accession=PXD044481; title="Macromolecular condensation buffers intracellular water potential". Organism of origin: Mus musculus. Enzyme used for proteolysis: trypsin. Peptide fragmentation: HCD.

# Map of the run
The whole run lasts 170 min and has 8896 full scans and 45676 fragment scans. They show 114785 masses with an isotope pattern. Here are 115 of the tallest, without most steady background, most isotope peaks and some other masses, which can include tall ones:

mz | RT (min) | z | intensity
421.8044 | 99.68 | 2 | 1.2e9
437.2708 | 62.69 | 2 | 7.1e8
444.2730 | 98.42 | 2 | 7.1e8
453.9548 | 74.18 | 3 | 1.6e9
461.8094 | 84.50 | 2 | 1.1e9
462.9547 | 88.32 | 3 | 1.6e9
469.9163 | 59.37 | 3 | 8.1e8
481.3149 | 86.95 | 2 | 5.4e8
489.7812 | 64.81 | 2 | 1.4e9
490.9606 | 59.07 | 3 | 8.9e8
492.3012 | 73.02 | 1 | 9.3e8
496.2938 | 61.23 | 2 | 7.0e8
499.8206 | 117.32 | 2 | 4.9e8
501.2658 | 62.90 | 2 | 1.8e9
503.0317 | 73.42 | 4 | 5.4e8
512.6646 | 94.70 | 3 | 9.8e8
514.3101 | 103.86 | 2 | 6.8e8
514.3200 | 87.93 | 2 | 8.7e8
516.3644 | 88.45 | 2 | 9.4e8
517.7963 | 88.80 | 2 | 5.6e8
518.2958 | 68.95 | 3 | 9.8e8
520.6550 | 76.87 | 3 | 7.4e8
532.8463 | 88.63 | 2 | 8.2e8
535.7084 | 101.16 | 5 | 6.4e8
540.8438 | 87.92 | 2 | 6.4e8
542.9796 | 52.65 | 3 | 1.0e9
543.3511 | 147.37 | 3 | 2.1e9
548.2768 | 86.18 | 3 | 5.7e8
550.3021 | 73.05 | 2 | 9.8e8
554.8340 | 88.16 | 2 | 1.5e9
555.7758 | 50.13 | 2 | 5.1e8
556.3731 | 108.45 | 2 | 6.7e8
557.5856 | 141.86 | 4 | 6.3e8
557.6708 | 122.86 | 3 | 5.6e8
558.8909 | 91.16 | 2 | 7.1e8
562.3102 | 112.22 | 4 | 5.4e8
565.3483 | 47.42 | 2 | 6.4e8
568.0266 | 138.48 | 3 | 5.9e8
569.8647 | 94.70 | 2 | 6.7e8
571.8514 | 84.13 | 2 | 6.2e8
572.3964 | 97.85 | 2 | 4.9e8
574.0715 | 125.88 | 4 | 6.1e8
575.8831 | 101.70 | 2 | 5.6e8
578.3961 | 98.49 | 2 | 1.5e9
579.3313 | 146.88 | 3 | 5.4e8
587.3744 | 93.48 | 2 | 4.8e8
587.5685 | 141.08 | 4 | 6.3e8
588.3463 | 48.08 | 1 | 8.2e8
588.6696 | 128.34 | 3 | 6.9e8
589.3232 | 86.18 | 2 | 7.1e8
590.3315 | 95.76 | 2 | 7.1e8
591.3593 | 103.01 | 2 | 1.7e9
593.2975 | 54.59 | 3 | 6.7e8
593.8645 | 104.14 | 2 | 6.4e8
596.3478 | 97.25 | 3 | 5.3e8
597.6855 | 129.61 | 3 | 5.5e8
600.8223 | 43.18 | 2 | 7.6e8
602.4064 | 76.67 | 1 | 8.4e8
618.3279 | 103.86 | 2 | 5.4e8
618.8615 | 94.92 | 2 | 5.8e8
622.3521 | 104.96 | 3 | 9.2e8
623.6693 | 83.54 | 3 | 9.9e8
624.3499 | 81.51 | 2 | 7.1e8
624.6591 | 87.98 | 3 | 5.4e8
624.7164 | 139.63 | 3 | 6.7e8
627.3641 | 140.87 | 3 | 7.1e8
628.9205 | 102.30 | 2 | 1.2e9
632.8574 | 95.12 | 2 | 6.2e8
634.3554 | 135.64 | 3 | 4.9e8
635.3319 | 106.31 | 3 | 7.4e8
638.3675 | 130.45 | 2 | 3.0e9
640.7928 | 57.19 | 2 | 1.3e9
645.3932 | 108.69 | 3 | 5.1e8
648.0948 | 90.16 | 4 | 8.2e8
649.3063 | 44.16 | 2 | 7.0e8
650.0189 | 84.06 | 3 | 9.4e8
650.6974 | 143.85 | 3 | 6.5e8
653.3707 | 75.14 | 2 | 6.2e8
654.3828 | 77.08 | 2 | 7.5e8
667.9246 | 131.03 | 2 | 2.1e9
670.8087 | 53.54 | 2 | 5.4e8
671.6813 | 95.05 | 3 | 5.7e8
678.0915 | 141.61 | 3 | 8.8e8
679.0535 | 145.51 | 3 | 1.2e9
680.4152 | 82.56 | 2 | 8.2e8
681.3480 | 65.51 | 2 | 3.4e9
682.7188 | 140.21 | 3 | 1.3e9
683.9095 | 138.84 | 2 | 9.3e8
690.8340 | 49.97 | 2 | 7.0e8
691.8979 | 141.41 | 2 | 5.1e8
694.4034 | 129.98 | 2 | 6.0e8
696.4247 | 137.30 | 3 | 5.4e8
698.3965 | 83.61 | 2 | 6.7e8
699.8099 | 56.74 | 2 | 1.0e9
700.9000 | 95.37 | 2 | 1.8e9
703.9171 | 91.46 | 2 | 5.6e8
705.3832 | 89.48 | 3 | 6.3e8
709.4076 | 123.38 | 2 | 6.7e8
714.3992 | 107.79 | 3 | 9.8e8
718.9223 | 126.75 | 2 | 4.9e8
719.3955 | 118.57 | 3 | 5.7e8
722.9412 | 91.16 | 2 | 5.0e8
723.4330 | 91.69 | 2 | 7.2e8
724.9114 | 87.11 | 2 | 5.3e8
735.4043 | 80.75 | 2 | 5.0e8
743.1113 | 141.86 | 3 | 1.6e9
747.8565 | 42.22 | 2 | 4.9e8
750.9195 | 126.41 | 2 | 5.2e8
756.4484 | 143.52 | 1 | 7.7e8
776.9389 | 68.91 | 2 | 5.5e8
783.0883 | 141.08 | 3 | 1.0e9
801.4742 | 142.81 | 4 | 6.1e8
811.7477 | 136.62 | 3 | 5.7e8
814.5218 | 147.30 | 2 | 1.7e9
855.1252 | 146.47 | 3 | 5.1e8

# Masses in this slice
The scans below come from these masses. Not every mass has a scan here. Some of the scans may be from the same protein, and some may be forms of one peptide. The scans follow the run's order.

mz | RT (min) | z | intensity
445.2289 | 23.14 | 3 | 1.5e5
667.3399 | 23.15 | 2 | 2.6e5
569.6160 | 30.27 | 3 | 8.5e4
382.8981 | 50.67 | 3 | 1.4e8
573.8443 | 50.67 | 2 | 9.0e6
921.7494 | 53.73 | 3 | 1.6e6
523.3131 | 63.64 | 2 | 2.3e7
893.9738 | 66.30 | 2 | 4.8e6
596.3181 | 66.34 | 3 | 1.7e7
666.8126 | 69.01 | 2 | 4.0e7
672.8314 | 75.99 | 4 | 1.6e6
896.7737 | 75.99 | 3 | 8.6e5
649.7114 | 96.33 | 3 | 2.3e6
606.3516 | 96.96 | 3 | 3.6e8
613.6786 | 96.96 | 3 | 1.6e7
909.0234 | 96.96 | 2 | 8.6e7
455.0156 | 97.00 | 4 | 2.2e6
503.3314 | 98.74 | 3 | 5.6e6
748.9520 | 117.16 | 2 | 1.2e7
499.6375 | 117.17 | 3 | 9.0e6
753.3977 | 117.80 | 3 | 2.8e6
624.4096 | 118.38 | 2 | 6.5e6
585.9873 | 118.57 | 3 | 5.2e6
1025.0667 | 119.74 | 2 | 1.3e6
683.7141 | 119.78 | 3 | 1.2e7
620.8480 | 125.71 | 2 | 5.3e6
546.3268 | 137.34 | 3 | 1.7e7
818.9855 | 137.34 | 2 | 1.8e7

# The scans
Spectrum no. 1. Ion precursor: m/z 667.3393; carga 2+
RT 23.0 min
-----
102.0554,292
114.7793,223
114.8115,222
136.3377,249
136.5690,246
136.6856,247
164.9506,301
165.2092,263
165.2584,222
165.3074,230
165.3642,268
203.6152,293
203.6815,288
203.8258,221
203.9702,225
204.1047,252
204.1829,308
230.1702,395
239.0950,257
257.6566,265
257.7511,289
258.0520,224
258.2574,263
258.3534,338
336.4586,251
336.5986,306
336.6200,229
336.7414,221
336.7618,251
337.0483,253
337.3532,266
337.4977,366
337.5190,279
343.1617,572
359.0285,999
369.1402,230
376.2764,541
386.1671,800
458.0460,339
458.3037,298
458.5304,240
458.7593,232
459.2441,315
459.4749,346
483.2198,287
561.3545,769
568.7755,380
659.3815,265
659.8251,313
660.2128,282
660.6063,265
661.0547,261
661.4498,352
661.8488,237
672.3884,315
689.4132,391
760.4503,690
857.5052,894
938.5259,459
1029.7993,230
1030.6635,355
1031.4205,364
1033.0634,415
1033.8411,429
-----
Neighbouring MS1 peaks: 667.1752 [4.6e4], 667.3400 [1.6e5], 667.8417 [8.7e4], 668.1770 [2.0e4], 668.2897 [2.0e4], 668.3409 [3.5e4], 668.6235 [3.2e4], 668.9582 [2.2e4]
Call: (ac)-SEM(ox)APAQGQK(tmt) [0.90]
Protein: Ribosome-binding protein 1 (Rrbp1, Q99PL5)
Explained peaks:
102.0554	a1
230.1702	cleaved tag
376.2764	y1
561.3545	y3
672.3884	y4-NH3
689.4132	y4
760.4503	y5
857.5052	y6

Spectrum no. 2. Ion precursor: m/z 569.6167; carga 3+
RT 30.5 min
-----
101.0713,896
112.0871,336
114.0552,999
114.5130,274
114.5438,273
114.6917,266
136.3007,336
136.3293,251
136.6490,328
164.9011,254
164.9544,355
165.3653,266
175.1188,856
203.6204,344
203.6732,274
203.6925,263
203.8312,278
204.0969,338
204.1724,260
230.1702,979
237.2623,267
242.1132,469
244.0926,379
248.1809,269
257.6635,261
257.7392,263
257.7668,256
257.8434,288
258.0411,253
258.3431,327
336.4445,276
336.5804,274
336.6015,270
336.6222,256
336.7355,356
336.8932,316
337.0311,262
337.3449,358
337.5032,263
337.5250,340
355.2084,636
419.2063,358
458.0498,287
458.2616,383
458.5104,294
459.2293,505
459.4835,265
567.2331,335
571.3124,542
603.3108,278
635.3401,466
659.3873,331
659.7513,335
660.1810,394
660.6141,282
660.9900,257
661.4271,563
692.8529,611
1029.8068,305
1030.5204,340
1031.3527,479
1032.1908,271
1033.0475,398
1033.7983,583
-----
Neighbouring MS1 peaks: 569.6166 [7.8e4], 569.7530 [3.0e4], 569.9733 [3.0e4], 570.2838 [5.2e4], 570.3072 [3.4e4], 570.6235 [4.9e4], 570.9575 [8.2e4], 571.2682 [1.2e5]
Call: unassigned

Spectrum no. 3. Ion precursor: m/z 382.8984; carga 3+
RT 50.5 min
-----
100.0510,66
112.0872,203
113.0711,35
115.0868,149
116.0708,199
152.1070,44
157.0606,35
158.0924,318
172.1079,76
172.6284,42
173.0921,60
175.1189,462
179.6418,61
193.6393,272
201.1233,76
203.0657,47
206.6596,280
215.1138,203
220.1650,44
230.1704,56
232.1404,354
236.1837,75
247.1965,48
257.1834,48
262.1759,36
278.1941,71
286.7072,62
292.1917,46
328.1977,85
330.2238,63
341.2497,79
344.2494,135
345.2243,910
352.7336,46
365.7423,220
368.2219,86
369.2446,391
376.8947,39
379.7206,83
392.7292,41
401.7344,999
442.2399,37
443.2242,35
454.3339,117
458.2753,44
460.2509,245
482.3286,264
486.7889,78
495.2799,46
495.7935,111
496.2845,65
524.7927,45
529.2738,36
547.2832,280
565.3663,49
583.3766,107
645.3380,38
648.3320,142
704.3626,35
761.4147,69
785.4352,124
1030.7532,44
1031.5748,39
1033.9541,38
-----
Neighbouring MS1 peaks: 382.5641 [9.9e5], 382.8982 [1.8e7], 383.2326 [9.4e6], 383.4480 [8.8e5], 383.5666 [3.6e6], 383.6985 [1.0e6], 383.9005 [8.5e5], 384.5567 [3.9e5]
Call: (tmt)-RLTSDLGR [0.99]
Protein: Ribosome-binding protein 1 (Rrbp1, Q99PL5)
Explained peaks:
112.0872	Imm-R-NH3
158.0924	y1-NH3
175.1189	y1
193.6393	b1^2+
203.0657	int. SD
215.1138	y2-NH3
230.1704	cleaved tag
232.1404	y2
292.1917	b3-NH3^2+
328.1977	y3-NH3
345.2243	y3
376.8947	precursor-H2O^3+
392.7292	b5-H2O^2+
401.7344	b5^2+
442.2399	y4-H2O
443.2242	y4-NH3
458.2753	b6^2+
460.2509	y4
482.3286	b2-NH3
486.7889	b7^2+
529.2738	y5-H2O
547.2832	y5
583.3766	b3-NH3
648.3320	y6
761.4147	y7
785.4352	b5-NH3

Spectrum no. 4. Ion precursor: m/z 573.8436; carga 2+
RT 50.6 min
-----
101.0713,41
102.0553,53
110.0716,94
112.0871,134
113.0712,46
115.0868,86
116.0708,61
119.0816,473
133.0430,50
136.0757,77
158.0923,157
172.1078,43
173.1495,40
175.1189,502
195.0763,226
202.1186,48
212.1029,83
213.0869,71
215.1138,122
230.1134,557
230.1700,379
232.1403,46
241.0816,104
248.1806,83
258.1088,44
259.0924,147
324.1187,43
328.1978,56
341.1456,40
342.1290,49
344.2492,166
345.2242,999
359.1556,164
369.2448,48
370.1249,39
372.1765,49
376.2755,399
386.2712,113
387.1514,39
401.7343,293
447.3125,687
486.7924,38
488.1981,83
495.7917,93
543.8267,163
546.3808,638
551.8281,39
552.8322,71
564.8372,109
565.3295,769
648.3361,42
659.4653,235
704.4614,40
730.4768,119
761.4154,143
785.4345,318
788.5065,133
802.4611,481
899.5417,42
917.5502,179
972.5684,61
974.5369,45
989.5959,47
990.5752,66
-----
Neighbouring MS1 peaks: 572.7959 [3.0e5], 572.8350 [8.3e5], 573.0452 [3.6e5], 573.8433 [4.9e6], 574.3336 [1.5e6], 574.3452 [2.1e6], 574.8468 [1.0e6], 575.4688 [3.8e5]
The same neutral mass as scan 3, in a different charge state and at about the same time. Shared peaks include that scan's b5^2+, b7^2+, y1, y2, y3, y6 and y7.
Call: (tmt)-RLTSDLGR [0.99]
Protein: Ribosome-binding protein 1 (Rrbp1, Q99PL5)
Explained peaks:
112.0871	Imm-R-NH3
158.0923	y1-NH3
175.1189	y1
215.1138	y2-NH3
230.1700	cleaved tag
232.1403	y2
328.1978	y3-NH3
345.2242	y3
386.2712	b1
401.7343	b5^2+
486.7924	b7^2+
564.8372	precursor-H2O^2+
565.3295	precursor-NH3^2+
648.3361	y6
761.4154	y7
785.4345	b5-NH3
802.4611	b5
972.5684	b7

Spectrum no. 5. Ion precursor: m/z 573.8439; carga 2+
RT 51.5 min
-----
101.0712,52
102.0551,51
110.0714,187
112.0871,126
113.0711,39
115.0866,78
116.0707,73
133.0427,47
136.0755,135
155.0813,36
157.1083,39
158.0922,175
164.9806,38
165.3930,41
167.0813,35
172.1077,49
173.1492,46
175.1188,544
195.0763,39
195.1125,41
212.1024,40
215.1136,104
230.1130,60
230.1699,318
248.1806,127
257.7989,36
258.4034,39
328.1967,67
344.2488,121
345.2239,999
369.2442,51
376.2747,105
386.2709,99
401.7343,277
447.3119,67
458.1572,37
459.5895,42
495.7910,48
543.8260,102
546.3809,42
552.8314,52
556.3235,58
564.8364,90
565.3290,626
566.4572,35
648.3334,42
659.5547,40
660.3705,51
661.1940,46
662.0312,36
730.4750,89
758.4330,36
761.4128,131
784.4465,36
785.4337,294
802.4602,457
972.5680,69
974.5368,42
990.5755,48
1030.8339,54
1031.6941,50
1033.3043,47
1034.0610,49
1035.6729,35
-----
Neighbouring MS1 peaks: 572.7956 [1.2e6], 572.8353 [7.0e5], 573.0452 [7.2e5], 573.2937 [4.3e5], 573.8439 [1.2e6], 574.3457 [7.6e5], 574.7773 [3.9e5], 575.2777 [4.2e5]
Same neutral mass as scan 3, in a different charge state. Recurring here: scan 3's b5^2+, y1, y3, y6 and y7.
Call: (tmt)-RLTSDLGR [0.90]
Protein: Ribosome-binding protein 1 (Rrbp1, Q99PL5)
Explained peaks:
112.0871	Imm-R-NH3
157.1083	y1-H2O
158.0922	y1-NH3
175.1188	y1
215.1136	y2-NH3
230.1699	cleaved tag
328.1967	y3-NH3
345.2239	y3
386.2709	b1
401.7343	b5^2+
564.8364	precursor-H2O^2+
565.3290	precursor-NH3^2+
648.3334	y6
761.4128	y7
784.4465	b5-H2O
785.4337	b5-NH3
802.4602	b5
972.5680	b7

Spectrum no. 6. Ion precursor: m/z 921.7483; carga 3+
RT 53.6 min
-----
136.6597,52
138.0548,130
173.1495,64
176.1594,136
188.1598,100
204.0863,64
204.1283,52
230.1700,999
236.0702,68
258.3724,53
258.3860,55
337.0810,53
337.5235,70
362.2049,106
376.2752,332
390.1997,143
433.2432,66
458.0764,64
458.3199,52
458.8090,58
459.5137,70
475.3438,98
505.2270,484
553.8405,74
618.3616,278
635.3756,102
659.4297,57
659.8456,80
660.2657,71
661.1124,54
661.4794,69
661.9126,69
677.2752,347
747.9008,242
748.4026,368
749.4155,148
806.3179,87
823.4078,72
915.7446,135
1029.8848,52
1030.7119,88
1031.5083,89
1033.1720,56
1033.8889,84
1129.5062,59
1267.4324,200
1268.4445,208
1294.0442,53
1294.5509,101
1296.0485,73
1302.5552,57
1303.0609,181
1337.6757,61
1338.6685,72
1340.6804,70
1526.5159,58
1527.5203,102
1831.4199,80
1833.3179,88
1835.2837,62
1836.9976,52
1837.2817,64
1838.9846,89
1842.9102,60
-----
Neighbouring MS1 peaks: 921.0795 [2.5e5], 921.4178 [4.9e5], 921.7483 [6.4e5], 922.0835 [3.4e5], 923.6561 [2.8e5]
Call: (tmt)-C(cam)DGDEDC(cam)ADGSDEK(tmt)NC(cam)VK(tmt) isolated at M+2 [0.99]
Protein: Very low-density lipoprotein receptor (Vldlr, P98156)
Explained peaks:
230.1700	cleaved tag
362.2049	a1
376.2752	y1
390.1997	b1
458.3199	y2-NH3
475.3438	y2
505.2270	b2
553.8405	y5^2+
618.3616	y6^2+
635.3756	y3
677.2752	b4
747.9008	y9^2+
748.4026	y9^2+ M+1
749.4155	y4
806.3179	b5
1267.4324	b9
1268.4445	b9 M+1
1526.5159	b12
1527.5203	b12 M+1

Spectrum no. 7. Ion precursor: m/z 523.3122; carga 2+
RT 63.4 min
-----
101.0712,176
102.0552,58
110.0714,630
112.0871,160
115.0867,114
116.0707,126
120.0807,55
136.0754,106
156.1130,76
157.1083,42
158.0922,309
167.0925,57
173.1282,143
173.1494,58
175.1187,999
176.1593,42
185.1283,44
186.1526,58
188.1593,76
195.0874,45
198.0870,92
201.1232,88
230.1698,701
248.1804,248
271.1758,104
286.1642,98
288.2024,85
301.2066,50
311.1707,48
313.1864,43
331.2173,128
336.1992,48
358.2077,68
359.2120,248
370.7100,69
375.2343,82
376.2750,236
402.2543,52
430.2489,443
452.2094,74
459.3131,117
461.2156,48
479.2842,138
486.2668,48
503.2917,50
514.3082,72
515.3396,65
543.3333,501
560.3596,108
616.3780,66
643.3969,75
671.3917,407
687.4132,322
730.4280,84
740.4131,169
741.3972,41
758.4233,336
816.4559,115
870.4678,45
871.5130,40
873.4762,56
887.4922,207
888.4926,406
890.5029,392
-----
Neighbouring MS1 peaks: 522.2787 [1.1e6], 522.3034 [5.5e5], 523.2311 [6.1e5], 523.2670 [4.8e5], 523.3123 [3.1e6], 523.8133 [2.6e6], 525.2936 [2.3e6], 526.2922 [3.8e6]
Call: (tmt)-EALQSLR [0.99]
Protein: Golgin subfamily A member 3 (Golga3, P55937) (or a close relative)
Explained peaks:
101.0712	Imm-Q
102.0552	Imm-E
112.0871	Imm-R-NH3
157.1083	y1-H2O
158.0922	y1-NH3
173.1282	int. SL-CO
175.1187	y1
185.1283	int. AL
201.1232	int. SL
230.1698	cleaved tag
271.1758	y2-NH3
288.2024	y2
313.1864	int. ALQ
331.2173	a1
358.2077	y3-NH3
359.2120	b1
375.2343	y3
402.2543	a2
430.2489	b2
486.2668	y4-NH3
503.2917	y4
514.3082	precursor-H2O^2+
515.3396	a3
543.3333	b3
616.3780	y5
643.3969	a4
671.3917	b4
687.4132	y6
730.4280	a5
740.4131	b5-H2O
741.3972	b5-NH3
758.4233	b5
871.5130	b6

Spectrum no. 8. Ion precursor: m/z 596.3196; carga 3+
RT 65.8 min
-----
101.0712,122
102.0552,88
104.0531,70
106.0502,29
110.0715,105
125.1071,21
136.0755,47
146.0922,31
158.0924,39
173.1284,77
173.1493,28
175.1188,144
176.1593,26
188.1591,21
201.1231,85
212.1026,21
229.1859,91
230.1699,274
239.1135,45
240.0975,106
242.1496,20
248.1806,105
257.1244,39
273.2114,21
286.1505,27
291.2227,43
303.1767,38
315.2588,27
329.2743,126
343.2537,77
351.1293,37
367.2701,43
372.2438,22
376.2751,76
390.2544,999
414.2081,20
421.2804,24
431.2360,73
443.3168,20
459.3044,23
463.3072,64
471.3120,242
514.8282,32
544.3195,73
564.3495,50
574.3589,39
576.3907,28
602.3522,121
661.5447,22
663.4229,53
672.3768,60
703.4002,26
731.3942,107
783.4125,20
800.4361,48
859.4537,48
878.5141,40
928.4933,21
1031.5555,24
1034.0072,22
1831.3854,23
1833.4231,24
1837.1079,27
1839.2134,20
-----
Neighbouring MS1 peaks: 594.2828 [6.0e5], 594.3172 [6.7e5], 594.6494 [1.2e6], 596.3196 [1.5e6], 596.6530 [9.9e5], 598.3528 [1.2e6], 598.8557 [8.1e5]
Call: (tmt)-LQMEQQQQLQQR [0.99]
Protein: Mitochondrial import receptor subunit TOM22 homolog (Tomm22, Q9CPQ3)
Explained peaks:
101.0712	Imm-Q
102.0552	Imm-E
104.0531	Imm-M
158.0924	y1-NH3
175.1188	y1
230.1699	cleaved tag
286.1505	y2-NH3
303.1767	y2
315.2588	a1
343.2537	b1
414.2081	y3-NH3
431.2360	y3
443.3168	a2
471.3120	b2
544.3195	y4
574.3589	a3
602.3522	b3
672.3768	y5
703.4002	a4
731.3942	b4
783.4125	y6-NH3
800.4361	y6
859.4537	b5
928.4933	y7

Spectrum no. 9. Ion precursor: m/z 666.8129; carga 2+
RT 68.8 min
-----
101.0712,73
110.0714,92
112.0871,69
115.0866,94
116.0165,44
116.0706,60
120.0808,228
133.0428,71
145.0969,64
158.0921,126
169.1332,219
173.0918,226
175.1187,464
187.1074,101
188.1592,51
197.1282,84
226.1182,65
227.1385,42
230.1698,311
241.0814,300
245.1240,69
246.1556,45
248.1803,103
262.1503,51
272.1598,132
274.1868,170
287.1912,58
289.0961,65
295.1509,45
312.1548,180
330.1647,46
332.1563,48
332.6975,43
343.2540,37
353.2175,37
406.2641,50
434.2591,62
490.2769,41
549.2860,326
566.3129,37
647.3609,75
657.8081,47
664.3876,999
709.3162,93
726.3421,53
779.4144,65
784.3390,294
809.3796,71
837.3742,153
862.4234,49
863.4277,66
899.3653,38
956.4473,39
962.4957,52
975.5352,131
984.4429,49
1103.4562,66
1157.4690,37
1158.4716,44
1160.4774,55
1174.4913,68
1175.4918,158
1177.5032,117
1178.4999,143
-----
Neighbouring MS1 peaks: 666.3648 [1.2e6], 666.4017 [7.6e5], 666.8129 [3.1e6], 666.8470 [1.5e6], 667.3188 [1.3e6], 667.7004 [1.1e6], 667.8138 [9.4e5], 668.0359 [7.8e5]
Call: (tmt)-GFDC(cam)QFSSR [0.99]
Protein: Alpha-mannosidase 2 (Man2a1, P27046)
Explained peaks:
101.0712	Imm-Q
112.0871	Imm-R-NH3
120.0808	Imm-F
133.0428	Imm-C(cam)
158.0921	y1-NH3
175.1187	y1
230.1698	cleaved tag
245.1240	y2-NH3
262.1503	y2
287.1912	b1
332.1563	y3-NH3
406.2641	a2
434.2591	b2
549.2860	b3
657.8081	precursor-H2O^2+
709.3162	b4
784.3390	y6
809.3796	a5
837.3742	b5
899.3653	y7
956.4473	a6
984.4429	b6

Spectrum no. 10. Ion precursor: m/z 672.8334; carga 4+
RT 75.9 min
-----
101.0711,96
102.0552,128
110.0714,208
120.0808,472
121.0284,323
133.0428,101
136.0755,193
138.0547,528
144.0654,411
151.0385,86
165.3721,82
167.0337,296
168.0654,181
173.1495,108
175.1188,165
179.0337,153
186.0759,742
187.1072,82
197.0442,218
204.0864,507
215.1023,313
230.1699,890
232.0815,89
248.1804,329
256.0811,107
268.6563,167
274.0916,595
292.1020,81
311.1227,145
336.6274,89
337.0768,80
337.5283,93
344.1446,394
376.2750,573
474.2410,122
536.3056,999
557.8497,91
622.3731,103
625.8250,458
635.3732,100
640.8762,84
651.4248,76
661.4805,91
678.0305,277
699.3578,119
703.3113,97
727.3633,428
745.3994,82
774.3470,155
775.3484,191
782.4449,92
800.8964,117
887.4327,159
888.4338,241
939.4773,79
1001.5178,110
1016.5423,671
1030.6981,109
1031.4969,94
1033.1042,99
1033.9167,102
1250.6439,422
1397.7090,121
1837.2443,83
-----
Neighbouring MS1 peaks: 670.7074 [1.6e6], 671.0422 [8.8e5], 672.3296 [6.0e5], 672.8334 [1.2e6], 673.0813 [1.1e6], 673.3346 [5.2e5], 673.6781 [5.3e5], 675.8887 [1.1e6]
Call: (tmt)-K(tmt)TC(cam)AESDFVC(cam)K(tmt) plus O-linked sugar of composition HexNAc1Hex1NeuAc1 (+656.228 Da), site not determined [0.90]
Protein: Very low-density lipoprotein receptor (Vldlr, P98156)
Explained peaks:
102.0552	Imm-E
120.0808	Imm-F
133.0428	Imm-C(cam)
138.0547	oxonium HexNAc fragment
144.0654	oxonium HexNAc fragment
168.0654	oxonium HexNAc-2H2O
186.0759	oxonium HexNAc-H2O
204.0864	oxonium HexNAc
230.1699	cleaved tag
268.6563	y2^2+
274.0916	oxonium NeuAc-H2O
292.1020	oxonium NeuAc
376.2750	y1
536.3056	y2
625.8250	b7^2+
635.3732	y3
678.0305	Y0^3+
699.3578	b8^2+
782.4449	y4
1016.5423	Y0^2+
1250.6439	b7
1397.7090	b8

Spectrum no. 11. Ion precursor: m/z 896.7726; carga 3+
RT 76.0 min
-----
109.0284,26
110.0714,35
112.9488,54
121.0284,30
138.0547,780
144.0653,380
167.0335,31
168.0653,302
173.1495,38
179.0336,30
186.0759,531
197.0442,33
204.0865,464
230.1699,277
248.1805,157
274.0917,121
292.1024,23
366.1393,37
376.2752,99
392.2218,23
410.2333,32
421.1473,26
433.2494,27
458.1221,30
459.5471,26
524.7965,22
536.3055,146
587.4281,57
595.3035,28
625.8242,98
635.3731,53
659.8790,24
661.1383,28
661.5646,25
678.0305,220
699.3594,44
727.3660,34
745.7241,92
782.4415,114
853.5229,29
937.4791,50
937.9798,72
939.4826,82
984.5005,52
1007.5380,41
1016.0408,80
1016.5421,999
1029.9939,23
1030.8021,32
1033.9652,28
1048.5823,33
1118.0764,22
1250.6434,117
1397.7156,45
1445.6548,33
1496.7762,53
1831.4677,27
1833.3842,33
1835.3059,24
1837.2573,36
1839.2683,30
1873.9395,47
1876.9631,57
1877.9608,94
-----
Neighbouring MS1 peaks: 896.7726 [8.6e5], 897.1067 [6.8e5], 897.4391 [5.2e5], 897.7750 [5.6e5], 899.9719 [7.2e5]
Call: (tmt)-K(tmt)TC(cam)AESDFVC(cam)K(tmt) and O-linked sugar of composition HexNAc1Hex1NeuAc1 (+656.228 Da), position not fixed by the fragments [0.90]
Protein: Very low-density lipoprotein receptor (Vldlr, P98156)
Explained peaks:
138.0547	oxonium HexNAc fragment
144.0653	oxonium HexNAc fragment
168.0653	oxonium HexNAc-2H2O
186.0759	oxonium HexNAc-H2O
204.0865	oxonium HexNAc
230.1699	cleaved tag
274.0917	oxonium NeuAc-H2O
292.1024	oxonium NeuAc
366.1393	oxonium HexHexNAc
376.2752	y1
524.7965	b5^2+
536.3055	y2
587.4281	b1
625.8242	b7^2+
635.3731	y3
678.0305	Y0^3+
699.3594	b8^2+
745.7241	Y1^3+
782.4415	y4
984.5005	y6
1016.5421	Y0^2+
1048.5823	b5
1118.0764	Y1^2+
1250.6434	b7
1397.7156	b8
1445.6548	y10
1496.7762	b9

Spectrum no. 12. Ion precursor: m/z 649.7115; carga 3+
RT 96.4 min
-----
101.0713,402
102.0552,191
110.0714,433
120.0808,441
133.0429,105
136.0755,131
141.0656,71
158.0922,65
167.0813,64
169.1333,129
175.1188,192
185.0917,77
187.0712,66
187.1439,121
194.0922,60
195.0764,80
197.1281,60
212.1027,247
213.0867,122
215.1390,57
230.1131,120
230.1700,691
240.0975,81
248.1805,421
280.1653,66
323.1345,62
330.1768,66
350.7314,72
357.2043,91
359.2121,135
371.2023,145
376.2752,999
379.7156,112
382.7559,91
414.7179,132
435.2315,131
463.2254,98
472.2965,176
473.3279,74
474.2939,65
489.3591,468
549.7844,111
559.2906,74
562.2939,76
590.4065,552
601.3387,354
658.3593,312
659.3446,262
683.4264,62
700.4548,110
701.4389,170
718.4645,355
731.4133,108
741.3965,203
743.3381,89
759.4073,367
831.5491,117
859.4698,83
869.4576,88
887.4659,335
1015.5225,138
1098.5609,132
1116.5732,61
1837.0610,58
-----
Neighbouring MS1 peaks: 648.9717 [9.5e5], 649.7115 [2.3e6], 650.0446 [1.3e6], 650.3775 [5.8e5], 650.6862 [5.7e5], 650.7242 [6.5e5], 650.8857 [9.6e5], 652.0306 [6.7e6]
Call: (tmt)-ELEGTQQTLQTIK(tmt) [0.99]
Protein: Golgin subfamily A member 3 (Golga3, P55937)
Explained peaks:
101.0713	Imm-Q
102.0552	Imm-E
187.0712	int. EG
187.1439	int. TL-CO
197.1281	int. TL-H2O
212.1027	int. TQ-H2O
215.1390	int. TL
230.1131	int. TQ
230.1700	cleaved tag
350.7314	y4-H2O^2+
359.2121	b1
376.2752	y1
472.2965	b2
489.3591	y2
590.4065	y3
601.3387	b3
658.3593	b4
700.4548	y4-H2O
701.4389	y4-NH3
718.4645	y4
731.4133	a5
741.3965	b5-H2O
759.4073	b5
831.5491	y5
859.4698	a6
869.4576	b6-H2O
887.4659	b6
1015.5225	b7
1098.5609	b8-H2O
1116.5732	b8

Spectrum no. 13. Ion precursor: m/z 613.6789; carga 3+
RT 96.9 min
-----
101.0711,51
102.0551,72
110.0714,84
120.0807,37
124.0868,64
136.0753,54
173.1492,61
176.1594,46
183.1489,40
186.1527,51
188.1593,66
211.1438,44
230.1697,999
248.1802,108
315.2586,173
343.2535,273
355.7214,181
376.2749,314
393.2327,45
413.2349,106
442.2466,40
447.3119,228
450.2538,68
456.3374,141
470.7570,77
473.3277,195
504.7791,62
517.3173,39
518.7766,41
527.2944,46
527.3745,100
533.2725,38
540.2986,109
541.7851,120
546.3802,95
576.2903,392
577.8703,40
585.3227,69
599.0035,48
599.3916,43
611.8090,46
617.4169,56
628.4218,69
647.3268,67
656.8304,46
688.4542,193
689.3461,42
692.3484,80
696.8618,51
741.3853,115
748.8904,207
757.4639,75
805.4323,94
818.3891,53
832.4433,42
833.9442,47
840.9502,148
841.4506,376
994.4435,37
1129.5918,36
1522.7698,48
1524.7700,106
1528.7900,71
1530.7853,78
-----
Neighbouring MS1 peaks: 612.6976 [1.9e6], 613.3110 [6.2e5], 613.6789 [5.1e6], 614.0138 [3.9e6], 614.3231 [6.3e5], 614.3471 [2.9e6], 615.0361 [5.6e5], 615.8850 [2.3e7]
Call: (tmt)-LLATEQEDAAVAK(tmt) + a sodium ion in place of a proton (+21.982 Da) (site open) [0.90]
Protein: Ribosome-binding protein 1 (Rrbp1, Q99PL5)
Explained peaks:
101.0711	Imm-Q
102.0551	Imm-E
230.1697	cleaved tag
315.2586	a1
343.2535	b1
376.2749	y1
413.2349	y6^2+
447.3119	y2
456.3374	b2
527.3745	b3
533.2725	y8-NH3^2+
541.7851	y8^2+
546.3802	y3
617.4169	y4
628.4218	b4
656.8304	y10^2+
688.4542	y5
692.3484	y11^2+
748.8904	y12^2+
757.4639	b5

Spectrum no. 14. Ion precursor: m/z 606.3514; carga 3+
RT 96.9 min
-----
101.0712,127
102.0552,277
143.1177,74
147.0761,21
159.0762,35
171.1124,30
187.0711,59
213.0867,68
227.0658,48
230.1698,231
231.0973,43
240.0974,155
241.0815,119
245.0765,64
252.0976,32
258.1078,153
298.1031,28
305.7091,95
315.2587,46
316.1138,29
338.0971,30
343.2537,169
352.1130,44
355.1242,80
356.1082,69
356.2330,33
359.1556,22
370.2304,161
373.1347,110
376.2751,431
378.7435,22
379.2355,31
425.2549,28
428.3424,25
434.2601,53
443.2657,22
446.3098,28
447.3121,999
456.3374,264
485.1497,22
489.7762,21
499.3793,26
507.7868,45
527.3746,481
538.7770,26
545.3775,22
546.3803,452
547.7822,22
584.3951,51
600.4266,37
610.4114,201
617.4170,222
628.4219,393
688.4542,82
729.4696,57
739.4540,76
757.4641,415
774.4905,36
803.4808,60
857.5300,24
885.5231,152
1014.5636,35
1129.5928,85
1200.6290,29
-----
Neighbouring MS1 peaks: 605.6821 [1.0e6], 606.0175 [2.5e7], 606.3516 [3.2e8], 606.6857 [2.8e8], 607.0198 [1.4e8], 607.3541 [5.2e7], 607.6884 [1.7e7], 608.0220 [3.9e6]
Relative to scan 13, the neutral mass is about 21.98 Da lighter. The peaks in common include that scan's b3, b4, b5, y1, y2, y3, y4 and y5.
Call: (tmt)-LLATEQEDAAVAK(tmt) [0.99]
Protein: Ribosome-binding protein 1 (Rrbp1, Q99PL5)
Explained peaks:
101.0712	Imm-Q
102.0552	Imm-E
143.1177	int. AV-CO
159.0762	int. DA-CO
171.1124	int. AV
187.0711	int. DA
213.0867	int. TE-H2O
227.0658	int. ED-H2O
230.1698	cleaved tag
231.0973	int. TE
240.0974	int. EQ-H2O
245.0765	int. ED
258.1078	int. EQ
298.1031	int. EDA-H2O
315.2587	a1
316.1138	int. EDA
343.2537	b1
355.1242	int. QED-H2O
359.1556	int. TEQ
373.1347	int. QED
376.2751	y1
428.3424	a2
447.3121	y2
456.3374	b2
499.3793	a3
527.3746	b3
546.3803	y3
600.4266	a4
610.4114	b4-H2O
617.4170	y4
628.4219	b4
688.4542	y5
729.4696	a5
739.4540	b5-H2O
757.4641	b5
803.4808	y6
857.5300	a6
885.5231	b6
1014.5636	b7
1129.5928	b8
1200.6290	b9

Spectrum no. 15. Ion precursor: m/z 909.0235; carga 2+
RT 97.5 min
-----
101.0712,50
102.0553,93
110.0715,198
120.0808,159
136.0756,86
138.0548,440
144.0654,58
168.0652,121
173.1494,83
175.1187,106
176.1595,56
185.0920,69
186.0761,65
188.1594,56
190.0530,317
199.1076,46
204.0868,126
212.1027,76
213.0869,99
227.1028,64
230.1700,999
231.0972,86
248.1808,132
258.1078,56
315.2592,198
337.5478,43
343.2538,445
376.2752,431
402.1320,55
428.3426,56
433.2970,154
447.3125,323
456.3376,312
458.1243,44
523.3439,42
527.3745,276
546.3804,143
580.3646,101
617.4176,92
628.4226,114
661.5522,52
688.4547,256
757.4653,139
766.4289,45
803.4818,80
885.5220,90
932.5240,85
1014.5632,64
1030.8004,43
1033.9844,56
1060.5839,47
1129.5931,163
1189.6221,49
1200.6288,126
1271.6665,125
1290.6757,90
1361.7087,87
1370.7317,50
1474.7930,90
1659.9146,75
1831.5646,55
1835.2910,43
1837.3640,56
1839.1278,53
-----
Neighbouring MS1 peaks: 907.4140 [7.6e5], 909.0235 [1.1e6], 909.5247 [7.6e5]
Same neutral mass as scan 14, in a different charge state. Recurring here: that scan's b8, b9, y1, y2, y3, y4, y5 and y6.
Call: (tmt)-LLATEQEDAAVAK(tmt) [0.99]
Protein: Ribosome-binding protein 1 (Rrbp1, Q99PL5)
Explained peaks:
101.0712	Imm-Q
102.0553	Imm-E
213.0869	int. TE-H2O
230.1700	cleaved tag
231.0972	int. TE
258.1078	int. EQ
315.2592	a1
343.2538	b1
376.2752	y1
428.3426	a2
447.3125	y2
456.3376	b2
527.3745	b3
546.3804	y3
617.4176	y4
628.4226	b4
688.4547	y5
757.4653	b5
803.4818	y6
885.5220	b6
932.5240	y7
1014.5632	b7
1060.5839	y8
1129.5931	b8
1189.6221	y9
1200.6288	b9
1271.6665	b10
1290.6757	y10
1361.7087	y11
1370.7317	b11
1474.7930	y12

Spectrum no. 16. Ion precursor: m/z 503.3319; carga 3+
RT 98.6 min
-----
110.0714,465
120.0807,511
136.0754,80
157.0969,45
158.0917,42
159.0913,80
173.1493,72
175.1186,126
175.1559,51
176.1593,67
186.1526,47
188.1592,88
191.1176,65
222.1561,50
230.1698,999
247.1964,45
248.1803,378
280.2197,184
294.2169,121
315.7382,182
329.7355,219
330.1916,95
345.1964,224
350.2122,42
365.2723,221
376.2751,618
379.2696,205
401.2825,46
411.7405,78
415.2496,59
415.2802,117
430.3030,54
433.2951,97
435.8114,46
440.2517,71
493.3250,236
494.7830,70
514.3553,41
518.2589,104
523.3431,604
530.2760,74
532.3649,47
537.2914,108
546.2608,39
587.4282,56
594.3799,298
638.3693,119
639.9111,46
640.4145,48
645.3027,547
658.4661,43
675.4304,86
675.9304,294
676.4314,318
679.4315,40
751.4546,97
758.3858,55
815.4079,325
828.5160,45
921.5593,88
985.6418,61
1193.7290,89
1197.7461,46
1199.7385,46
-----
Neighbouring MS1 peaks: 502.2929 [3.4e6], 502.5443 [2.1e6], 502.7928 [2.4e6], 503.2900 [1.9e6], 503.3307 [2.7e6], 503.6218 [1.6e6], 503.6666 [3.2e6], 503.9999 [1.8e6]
Call: (tmt)-K(tmt)AVIDFK(tmt) [0.99]
Protein: UDP-N-acetylglucosamine--peptide N-acetylglucosaminyltransferase 110 kDa subunit (Ogt, Q8CGY8)
Explained peaks:
120.0807	Imm-F
230.1698	cleaved tag
294.2169	b1^2+
329.7355	b2^2+
376.2751	y1
379.2696	b3^2+
435.8114	b4^2+
493.3250	b5^2+
523.3431	y2
587.4282	b1
638.3693	y3
658.4661	b2
751.4546	y4
921.5593	y6
985.6418	b5

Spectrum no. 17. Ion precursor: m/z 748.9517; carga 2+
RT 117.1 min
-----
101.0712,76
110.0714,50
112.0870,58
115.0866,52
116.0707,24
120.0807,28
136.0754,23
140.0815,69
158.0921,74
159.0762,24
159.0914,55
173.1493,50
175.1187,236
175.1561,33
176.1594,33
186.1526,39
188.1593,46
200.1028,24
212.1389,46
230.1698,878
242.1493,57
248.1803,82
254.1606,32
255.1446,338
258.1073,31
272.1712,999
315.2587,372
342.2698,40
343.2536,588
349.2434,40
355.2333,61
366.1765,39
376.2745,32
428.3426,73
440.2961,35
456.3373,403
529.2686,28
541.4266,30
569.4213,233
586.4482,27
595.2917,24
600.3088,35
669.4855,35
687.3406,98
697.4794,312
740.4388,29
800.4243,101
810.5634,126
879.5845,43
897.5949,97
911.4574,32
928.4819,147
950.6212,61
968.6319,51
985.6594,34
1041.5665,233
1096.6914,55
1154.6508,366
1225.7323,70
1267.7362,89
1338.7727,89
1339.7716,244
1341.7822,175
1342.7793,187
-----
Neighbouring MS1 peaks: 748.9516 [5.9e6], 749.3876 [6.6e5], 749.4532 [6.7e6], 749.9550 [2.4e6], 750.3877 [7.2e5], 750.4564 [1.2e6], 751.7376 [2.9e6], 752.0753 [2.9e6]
Call: (tmt)-IIIQLSAQEPR [0.99]
Protein: Alpha-mannosidase 2 (Man2a1, P27046)
Explained peaks:
101.0712	Imm-Q
112.0870	Imm-R-NH3
158.0921	y1-NH3
159.0762	int. SA
175.1187	y1
200.1028	int. AQ
230.1698	cleaved tag
242.1493	int. IQ
254.1606	y2-H2O
255.1446	y2-NH3
258.1073	int. QE
272.1712	y2
315.2587	a1
343.2536	b1
355.2333	int. IIQ
428.3426	a2
456.3373	b2
529.2686	y4
541.4266	a3
569.4213	b3
600.3088	y5
669.4855	a4
687.3406	y6
697.4794	b4
740.4388	precursor-NH3^2+
800.4243	y7
810.5634	b5
879.5845	b6-H2O
897.5949	b6
911.4574	y8-NH3
928.4819	y8
950.6212	b7-H2O
968.6319	b7
1041.5665	y9
1096.6914	b8
1154.6508	y10
1225.7323	b9

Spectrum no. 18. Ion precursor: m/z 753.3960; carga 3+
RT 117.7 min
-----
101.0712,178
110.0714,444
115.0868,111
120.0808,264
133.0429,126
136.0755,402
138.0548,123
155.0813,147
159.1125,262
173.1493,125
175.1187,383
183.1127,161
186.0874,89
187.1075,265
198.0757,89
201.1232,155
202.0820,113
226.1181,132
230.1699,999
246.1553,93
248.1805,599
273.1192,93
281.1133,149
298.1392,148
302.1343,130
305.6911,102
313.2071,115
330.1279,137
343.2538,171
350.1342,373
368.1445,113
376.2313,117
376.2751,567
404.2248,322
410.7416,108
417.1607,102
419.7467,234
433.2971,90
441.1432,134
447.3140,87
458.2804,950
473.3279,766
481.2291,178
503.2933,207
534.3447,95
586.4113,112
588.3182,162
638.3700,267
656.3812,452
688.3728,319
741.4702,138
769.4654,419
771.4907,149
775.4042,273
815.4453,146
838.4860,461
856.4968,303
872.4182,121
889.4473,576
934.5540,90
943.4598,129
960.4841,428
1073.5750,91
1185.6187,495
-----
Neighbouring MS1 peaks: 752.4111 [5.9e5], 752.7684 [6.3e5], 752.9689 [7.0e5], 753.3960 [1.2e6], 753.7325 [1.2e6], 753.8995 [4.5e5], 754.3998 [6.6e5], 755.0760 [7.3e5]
Call: (tmt)-LDPTLSVDDLANSGQVGTAR [0.99]
Protein: TGF-beta receptor type-2 (Tgfbr2, Q62312)
Explained peaks:
101.0712	Imm-Q
159.1125	int. SV-CO
175.1187	y1
183.1127	int. LS-H2O
186.0874	int. AN
187.1075	int. SV
201.1232	int. LS
202.0820	int. NS
230.1699	cleaved tag
246.1553	y2
273.1192	int. ANS
302.1343	int. SVD
330.1279	int. VDD
343.2538	b1
404.2248	y4
417.1607	int. SVDD
458.2804	b2
503.2933	y5
638.3700	b4-H2O
656.3812	b4
688.3728	y7
741.4702	a5
769.4654	b5
775.4042	y8
838.4860	b6-H2O
856.4968	b6
872.4182	y9-NH3
889.4473	y9
943.4598	y10-NH3
960.4841	y10
1073.5750	y11
1185.6187	b9

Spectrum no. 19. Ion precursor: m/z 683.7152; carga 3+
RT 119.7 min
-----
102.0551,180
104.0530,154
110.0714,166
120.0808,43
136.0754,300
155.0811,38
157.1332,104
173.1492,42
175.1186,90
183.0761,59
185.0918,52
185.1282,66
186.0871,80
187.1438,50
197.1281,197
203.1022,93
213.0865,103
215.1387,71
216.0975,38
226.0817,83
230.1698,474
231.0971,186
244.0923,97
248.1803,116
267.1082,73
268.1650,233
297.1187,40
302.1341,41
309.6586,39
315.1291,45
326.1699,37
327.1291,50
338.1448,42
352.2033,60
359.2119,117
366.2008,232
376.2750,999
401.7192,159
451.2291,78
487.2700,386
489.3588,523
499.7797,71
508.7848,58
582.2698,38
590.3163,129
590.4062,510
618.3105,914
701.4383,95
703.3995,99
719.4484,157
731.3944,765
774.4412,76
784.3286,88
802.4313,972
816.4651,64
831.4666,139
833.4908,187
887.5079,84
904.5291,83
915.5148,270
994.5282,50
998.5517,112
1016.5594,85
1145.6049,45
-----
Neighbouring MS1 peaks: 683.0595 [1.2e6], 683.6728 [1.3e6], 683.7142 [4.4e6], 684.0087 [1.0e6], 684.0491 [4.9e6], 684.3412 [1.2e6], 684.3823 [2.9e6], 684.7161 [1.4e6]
Call: (tmt)-EQMIALTEANETLK(tmt) [0.99]
Protein: Golgin subfamily A member 3 (Golga3, P55937)
Explained peaks:
102.0551	Imm-E
104.0530	Imm-M
157.1332	int. IA-CO
185.1282	int. IA
186.0871	int. AN
187.1438	int. LT-CO
197.1281	int. LT-H2O
203.1022	int. TE-CO
213.0865	int. TE-H2O
215.1387	int. LT
216.0975	int. NE-CO
226.0817	int. NE-H2O
230.1698	cleaved tag
231.0971	int. TE
244.0923	int. NE
297.1187	int. EAN-H2O
302.1341	int. TEA
315.1291	int. EAN
359.2119	b1
376.2750	y1
487.2700	b2
489.3588	y2
590.3163	a3
590.4062	y3
618.3105	b3
701.4383	y4-H2O
703.3995	a4
719.4484	y4
731.3944	b4
774.4412	a5
802.4313	b5
816.4651	y5-NH3
833.4908	y5
887.5079	y6-NH3
904.5291	y6
915.5148	b6
998.5517	b7-H2O
1016.5594	b7
1145.6049	b8

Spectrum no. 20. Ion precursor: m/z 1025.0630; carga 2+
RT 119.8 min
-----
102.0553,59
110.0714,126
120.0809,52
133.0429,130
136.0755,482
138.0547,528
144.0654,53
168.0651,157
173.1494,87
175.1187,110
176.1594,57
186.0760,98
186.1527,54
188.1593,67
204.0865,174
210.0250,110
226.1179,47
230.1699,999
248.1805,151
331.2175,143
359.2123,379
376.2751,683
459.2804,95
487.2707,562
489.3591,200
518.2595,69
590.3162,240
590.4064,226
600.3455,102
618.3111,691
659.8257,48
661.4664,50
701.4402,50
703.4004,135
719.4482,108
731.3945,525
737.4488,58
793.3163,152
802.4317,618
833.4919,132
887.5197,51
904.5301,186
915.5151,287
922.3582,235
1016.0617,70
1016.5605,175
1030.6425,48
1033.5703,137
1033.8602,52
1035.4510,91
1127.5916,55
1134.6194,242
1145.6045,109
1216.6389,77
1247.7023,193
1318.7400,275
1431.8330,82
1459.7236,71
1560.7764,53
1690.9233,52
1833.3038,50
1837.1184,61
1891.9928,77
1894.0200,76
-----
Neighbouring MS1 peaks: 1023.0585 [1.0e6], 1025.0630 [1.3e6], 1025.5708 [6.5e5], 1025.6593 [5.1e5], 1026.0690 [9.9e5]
The same neutral mass as scan 19, at another charge and at about the same time. Recurring here: scan 19's b7, b8, y1, y2, y3, y4, y5 and y6.
Call: (tmt)-EQMIALTEANETLK(tmt) [0.99]
Protein: Golgin subfamily A member 3 (Golga3, P55937)
Explained peaks:
102.0553	Imm-E
230.1699	cleaved tag
331.2175	a1
359.2123	b1
376.2751	y1
459.2804	a2
487.2707	b2
489.3591	y2
590.3162	a3
590.4064	y3
618.3111	b3
701.4402	y4-H2O
703.4004	a4
719.4482	y4
731.3945	b4
802.4317	b5
833.4919	y5
887.5197	a6
904.5301	y6
915.5151	b6
1016.0617	precursor-H2O^2+
1016.5605	b7
1033.5703	y7
1127.5916	b8-H2O
1134.6194	y8
1145.6045	b8
1216.6389	b9
1247.7023	y9
1318.7400	y10
1431.8330	y11
1459.7236	b11
1560.7764	b12
1690.9233	y13

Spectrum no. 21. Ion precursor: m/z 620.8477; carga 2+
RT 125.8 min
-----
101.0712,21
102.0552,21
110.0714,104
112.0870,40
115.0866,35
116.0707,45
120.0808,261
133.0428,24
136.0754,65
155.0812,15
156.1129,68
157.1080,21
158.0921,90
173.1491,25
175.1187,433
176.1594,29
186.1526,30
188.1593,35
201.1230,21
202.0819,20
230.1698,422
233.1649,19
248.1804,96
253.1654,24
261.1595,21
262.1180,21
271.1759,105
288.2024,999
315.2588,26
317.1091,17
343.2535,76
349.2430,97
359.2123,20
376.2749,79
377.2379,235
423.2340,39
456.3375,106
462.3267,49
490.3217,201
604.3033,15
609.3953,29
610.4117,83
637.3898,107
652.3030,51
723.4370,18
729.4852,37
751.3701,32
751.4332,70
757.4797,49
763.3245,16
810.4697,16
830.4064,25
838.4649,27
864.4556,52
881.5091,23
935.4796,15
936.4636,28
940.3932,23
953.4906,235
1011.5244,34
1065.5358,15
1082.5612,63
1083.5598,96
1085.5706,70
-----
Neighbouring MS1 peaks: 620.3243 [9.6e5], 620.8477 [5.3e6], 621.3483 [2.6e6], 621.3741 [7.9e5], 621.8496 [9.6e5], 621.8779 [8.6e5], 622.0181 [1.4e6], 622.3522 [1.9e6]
Call: (tmt)-FLFNSDLR [0.99]
Protein: Very low-density lipoprotein receptor (Vldlr, P98156)
Explained peaks:
112.0870	Imm-R-NH3
120.0808	Imm-F
157.1080	y1-H2O
158.0921	y1-NH3
175.1187	y1
202.0819	int. NS
230.1698	cleaved tag
233.1649	int. LF-CO
261.1595	int. LF
262.1180	int. FN
271.1759	y2-NH3
288.2024	y2
317.1091	int. NSD
349.2430	a1
377.2379	b1
462.3267	a2
490.3217	b2
604.3033	y5
609.3953	a3
637.3898	b3
723.4370	a4
751.3701	y6
751.4332	b4
810.4697	a5
838.4649	b5
864.4556	y7
935.4796	b6-H2O
936.4636	b6-NH3
953.4906	b6

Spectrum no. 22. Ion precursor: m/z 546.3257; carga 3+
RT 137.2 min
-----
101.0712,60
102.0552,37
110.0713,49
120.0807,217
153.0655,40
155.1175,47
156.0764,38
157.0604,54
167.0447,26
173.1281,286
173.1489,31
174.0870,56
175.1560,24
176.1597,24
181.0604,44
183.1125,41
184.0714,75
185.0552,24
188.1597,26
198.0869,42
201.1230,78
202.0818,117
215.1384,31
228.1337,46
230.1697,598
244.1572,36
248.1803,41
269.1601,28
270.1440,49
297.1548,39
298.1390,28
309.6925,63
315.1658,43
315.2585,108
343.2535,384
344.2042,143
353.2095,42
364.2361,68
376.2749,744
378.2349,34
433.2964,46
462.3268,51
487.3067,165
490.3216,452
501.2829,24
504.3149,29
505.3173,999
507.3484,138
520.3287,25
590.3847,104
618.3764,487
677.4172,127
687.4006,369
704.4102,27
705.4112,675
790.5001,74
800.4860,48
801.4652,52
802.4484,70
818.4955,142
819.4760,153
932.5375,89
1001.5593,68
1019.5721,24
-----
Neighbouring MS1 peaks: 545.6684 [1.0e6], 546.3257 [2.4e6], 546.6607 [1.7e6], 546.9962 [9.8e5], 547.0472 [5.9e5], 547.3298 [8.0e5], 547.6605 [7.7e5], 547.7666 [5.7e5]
Call: (tmt)-LFQSLNSLEK(tmt) [0.99]
Protein: Alpha-mannosidase 2 (Man2a1, P27046)
Explained peaks:
101.0712	Imm-Q
102.0552	Imm-E
120.0807	Imm-F
173.1281	int. SL-CO
174.0870	int. NS-CO
183.1125	int. SL-H2O
184.0714	int. NS-H2O
201.1230	int. SL
202.0818	int. NS
228.1337	int. LN
230.1697	cleaved tag
244.1572	y2-H2O^2+
297.1548	int. SLN-H2O
315.1658	int. SLN
315.2585	a1
343.2535	b1
376.2749	y1
462.3268	a2
487.3067	y2-H2O
490.3216	b2
505.3173	y2
590.3847	a3
618.3764	b3
677.4172	a4
687.4006	b4-H2O
705.4112	b4
790.5001	a5
800.4860	b5-H2O
801.4652	b5-NH3
802.4484	y5-NH3
818.4955	b5
819.4760	y5
932.5375	b6
1001.5593	b7-H2O
1019.5721	b7

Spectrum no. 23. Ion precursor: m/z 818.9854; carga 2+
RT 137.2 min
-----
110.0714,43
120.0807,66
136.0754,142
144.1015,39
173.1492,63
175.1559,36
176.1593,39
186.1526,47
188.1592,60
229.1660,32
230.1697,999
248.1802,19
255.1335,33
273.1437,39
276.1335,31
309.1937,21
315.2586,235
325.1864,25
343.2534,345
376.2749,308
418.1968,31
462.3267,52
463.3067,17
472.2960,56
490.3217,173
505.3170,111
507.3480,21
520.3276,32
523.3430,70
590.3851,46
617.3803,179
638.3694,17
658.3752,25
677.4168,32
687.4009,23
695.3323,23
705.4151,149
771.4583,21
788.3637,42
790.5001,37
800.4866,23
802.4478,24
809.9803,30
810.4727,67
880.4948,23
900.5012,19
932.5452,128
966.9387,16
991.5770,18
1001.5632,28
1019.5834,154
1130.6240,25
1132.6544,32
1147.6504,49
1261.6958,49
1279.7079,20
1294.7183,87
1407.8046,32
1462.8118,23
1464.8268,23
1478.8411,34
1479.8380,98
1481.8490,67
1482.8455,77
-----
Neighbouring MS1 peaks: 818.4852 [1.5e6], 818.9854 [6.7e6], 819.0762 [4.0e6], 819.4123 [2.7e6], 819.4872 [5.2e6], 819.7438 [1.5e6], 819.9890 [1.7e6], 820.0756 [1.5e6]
Same neutral mass as scan 22, in a different charge state and at about the same time. The peaks in common include scan 22's b1, b2, b4, b6, y1 and y2.
Call: (tmt)-LFQSLNSLEK(tmt) [0.99]
Protein: Alpha-mannosidase 2 (Man2a1, P27046)
Explained peaks:
120.0807	Imm-F
230.1697	cleaved tag
276.1335	int. FQ
315.2586	a1
343.2534	b1
376.2749	y1
462.3267	a2
490.3217	b2
505.3170	y2
590.3851	a3
677.4168	a4
687.4009	b4-H2O
705.4151	b4
800.4866	b5-H2O
802.4478	y5-NH3
809.9803	precursor-H2O^2+
810.4727	precursor-NH3^2+
932.5452	b6
1001.5632	b7-H2O
1130.6240	y8-NH3
1132.6544	b8
1147.6504	y8
1261.6958	b9
1294.7183	y9

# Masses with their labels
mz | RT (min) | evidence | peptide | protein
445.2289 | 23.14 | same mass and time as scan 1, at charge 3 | (ac)-SEM(ox)APAQGQK(tmt) | Rrbp1
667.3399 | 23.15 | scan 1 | (ac)-SEM(ox)APAQGQK(tmt) | Rrbp1
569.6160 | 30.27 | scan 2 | no label | -
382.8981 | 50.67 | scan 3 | (tmt)-RLTSDLGR | Rrbp1
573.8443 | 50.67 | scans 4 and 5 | (tmt)-RLTSDLGR | Rrbp1
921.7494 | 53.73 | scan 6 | (tmt)-C(cam)DGDEDC(cam)ADGSDEK(tmt)NC(cam)VK(tmt) isolated at M+2 | Vldlr
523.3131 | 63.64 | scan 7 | (tmt)-EALQSLR | Golga3 (or a close relative)
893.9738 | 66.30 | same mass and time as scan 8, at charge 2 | (tmt)-LQMEQQQQLQQR | Tomm22
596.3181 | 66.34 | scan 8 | (tmt)-LQMEQQQQLQQR | Tomm22
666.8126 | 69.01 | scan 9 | (tmt)-GFDC(cam)QFSSR | Man2a1
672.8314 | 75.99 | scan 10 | (tmt)-K(tmt)TC(cam)AESDFVC(cam)K(tmt) with O-linked sugar of composition HexNAc1Hex1NeuAc1 (+656.228 Da); the site is not settled | Vldlr
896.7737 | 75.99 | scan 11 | (tmt)-K(tmt)TC(cam)AESDFVC(cam)K(tmt), carrying O-linked sugar of composition HexNAc1Hex1NeuAc1 (+656.228 Da) at an undetermined site | Vldlr
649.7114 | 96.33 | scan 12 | (tmt)-ELEGTQQTLQTIK(tmt) | Golga3
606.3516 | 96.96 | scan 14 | (tmt)-LLATEQEDAAVAK(tmt) | Rrbp1
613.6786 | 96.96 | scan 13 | (tmt)-LLATEQEDAAVAK(tmt) plus a sodium ion in place of a proton (+21.982 Da), site not determined | Rrbp1
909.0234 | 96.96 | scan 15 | (tmt)-LLATEQEDAAVAK(tmt) | Rrbp1
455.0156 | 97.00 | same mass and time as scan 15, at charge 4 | (tmt)-LLATEQEDAAVAK(tmt) | Rrbp1
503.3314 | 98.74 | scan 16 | (tmt)-K(tmt)AVIDFK(tmt) | Ogt
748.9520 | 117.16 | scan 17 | (tmt)-IIIQLSAQEPR | Man2a1
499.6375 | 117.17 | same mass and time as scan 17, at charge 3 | (tmt)-IIIQLSAQEPR | Man2a1
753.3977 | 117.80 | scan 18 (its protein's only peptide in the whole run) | (tmt)-LDPTLSVDDLANSGQVGTAR | Tgfbr2 (rests on one peptide)
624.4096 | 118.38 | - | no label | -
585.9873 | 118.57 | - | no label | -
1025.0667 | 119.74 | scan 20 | (tmt)-EQMIALTEANETLK(tmt) | Golga3
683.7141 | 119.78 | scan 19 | (tmt)-EQMIALTEANETLK(tmt) | Golga3
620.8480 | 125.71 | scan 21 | (tmt)-FLFNSDLR | Vldlr
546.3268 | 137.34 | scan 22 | (tmt)-LFQSLNSLEK(tmt) | Man2a1
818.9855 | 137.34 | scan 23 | (tmt)-LFQSLNSLEK(tmt) | Man2a1

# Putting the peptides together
- Scans 1, 3, 4, 5, 13, 14 and 15: 3 peptides of Ribosome-binding protein 1 (Rrbp1, Q99PL5). These scans cover residues 803-812, 911-923 and 1553-1560 of its 1605 residues.
- Scans 6, 10, 11 and 21: 3 peptides of Very low-density lipoprotein receptor (Vldlr, P98156). These scans cover residues 52-80 and 549-556 of its 873 residues.
- Scans 7, 12, 19 and 20: 3 peptides of Golgin subfamily A member 3 (Golga3, P55937). These scans cover residues 119-125, 940-953 and 1313-1325 of its 1487 residues. 1 of the peptides could also come from a close relative.
- Scans 9, 17, 22 and 23: 3 peptides of Alpha-mannosidase 2 (Man2a1, P27046). These scans cover residues 587-596, 638-648 and 1078-1086 of its 1150 residues.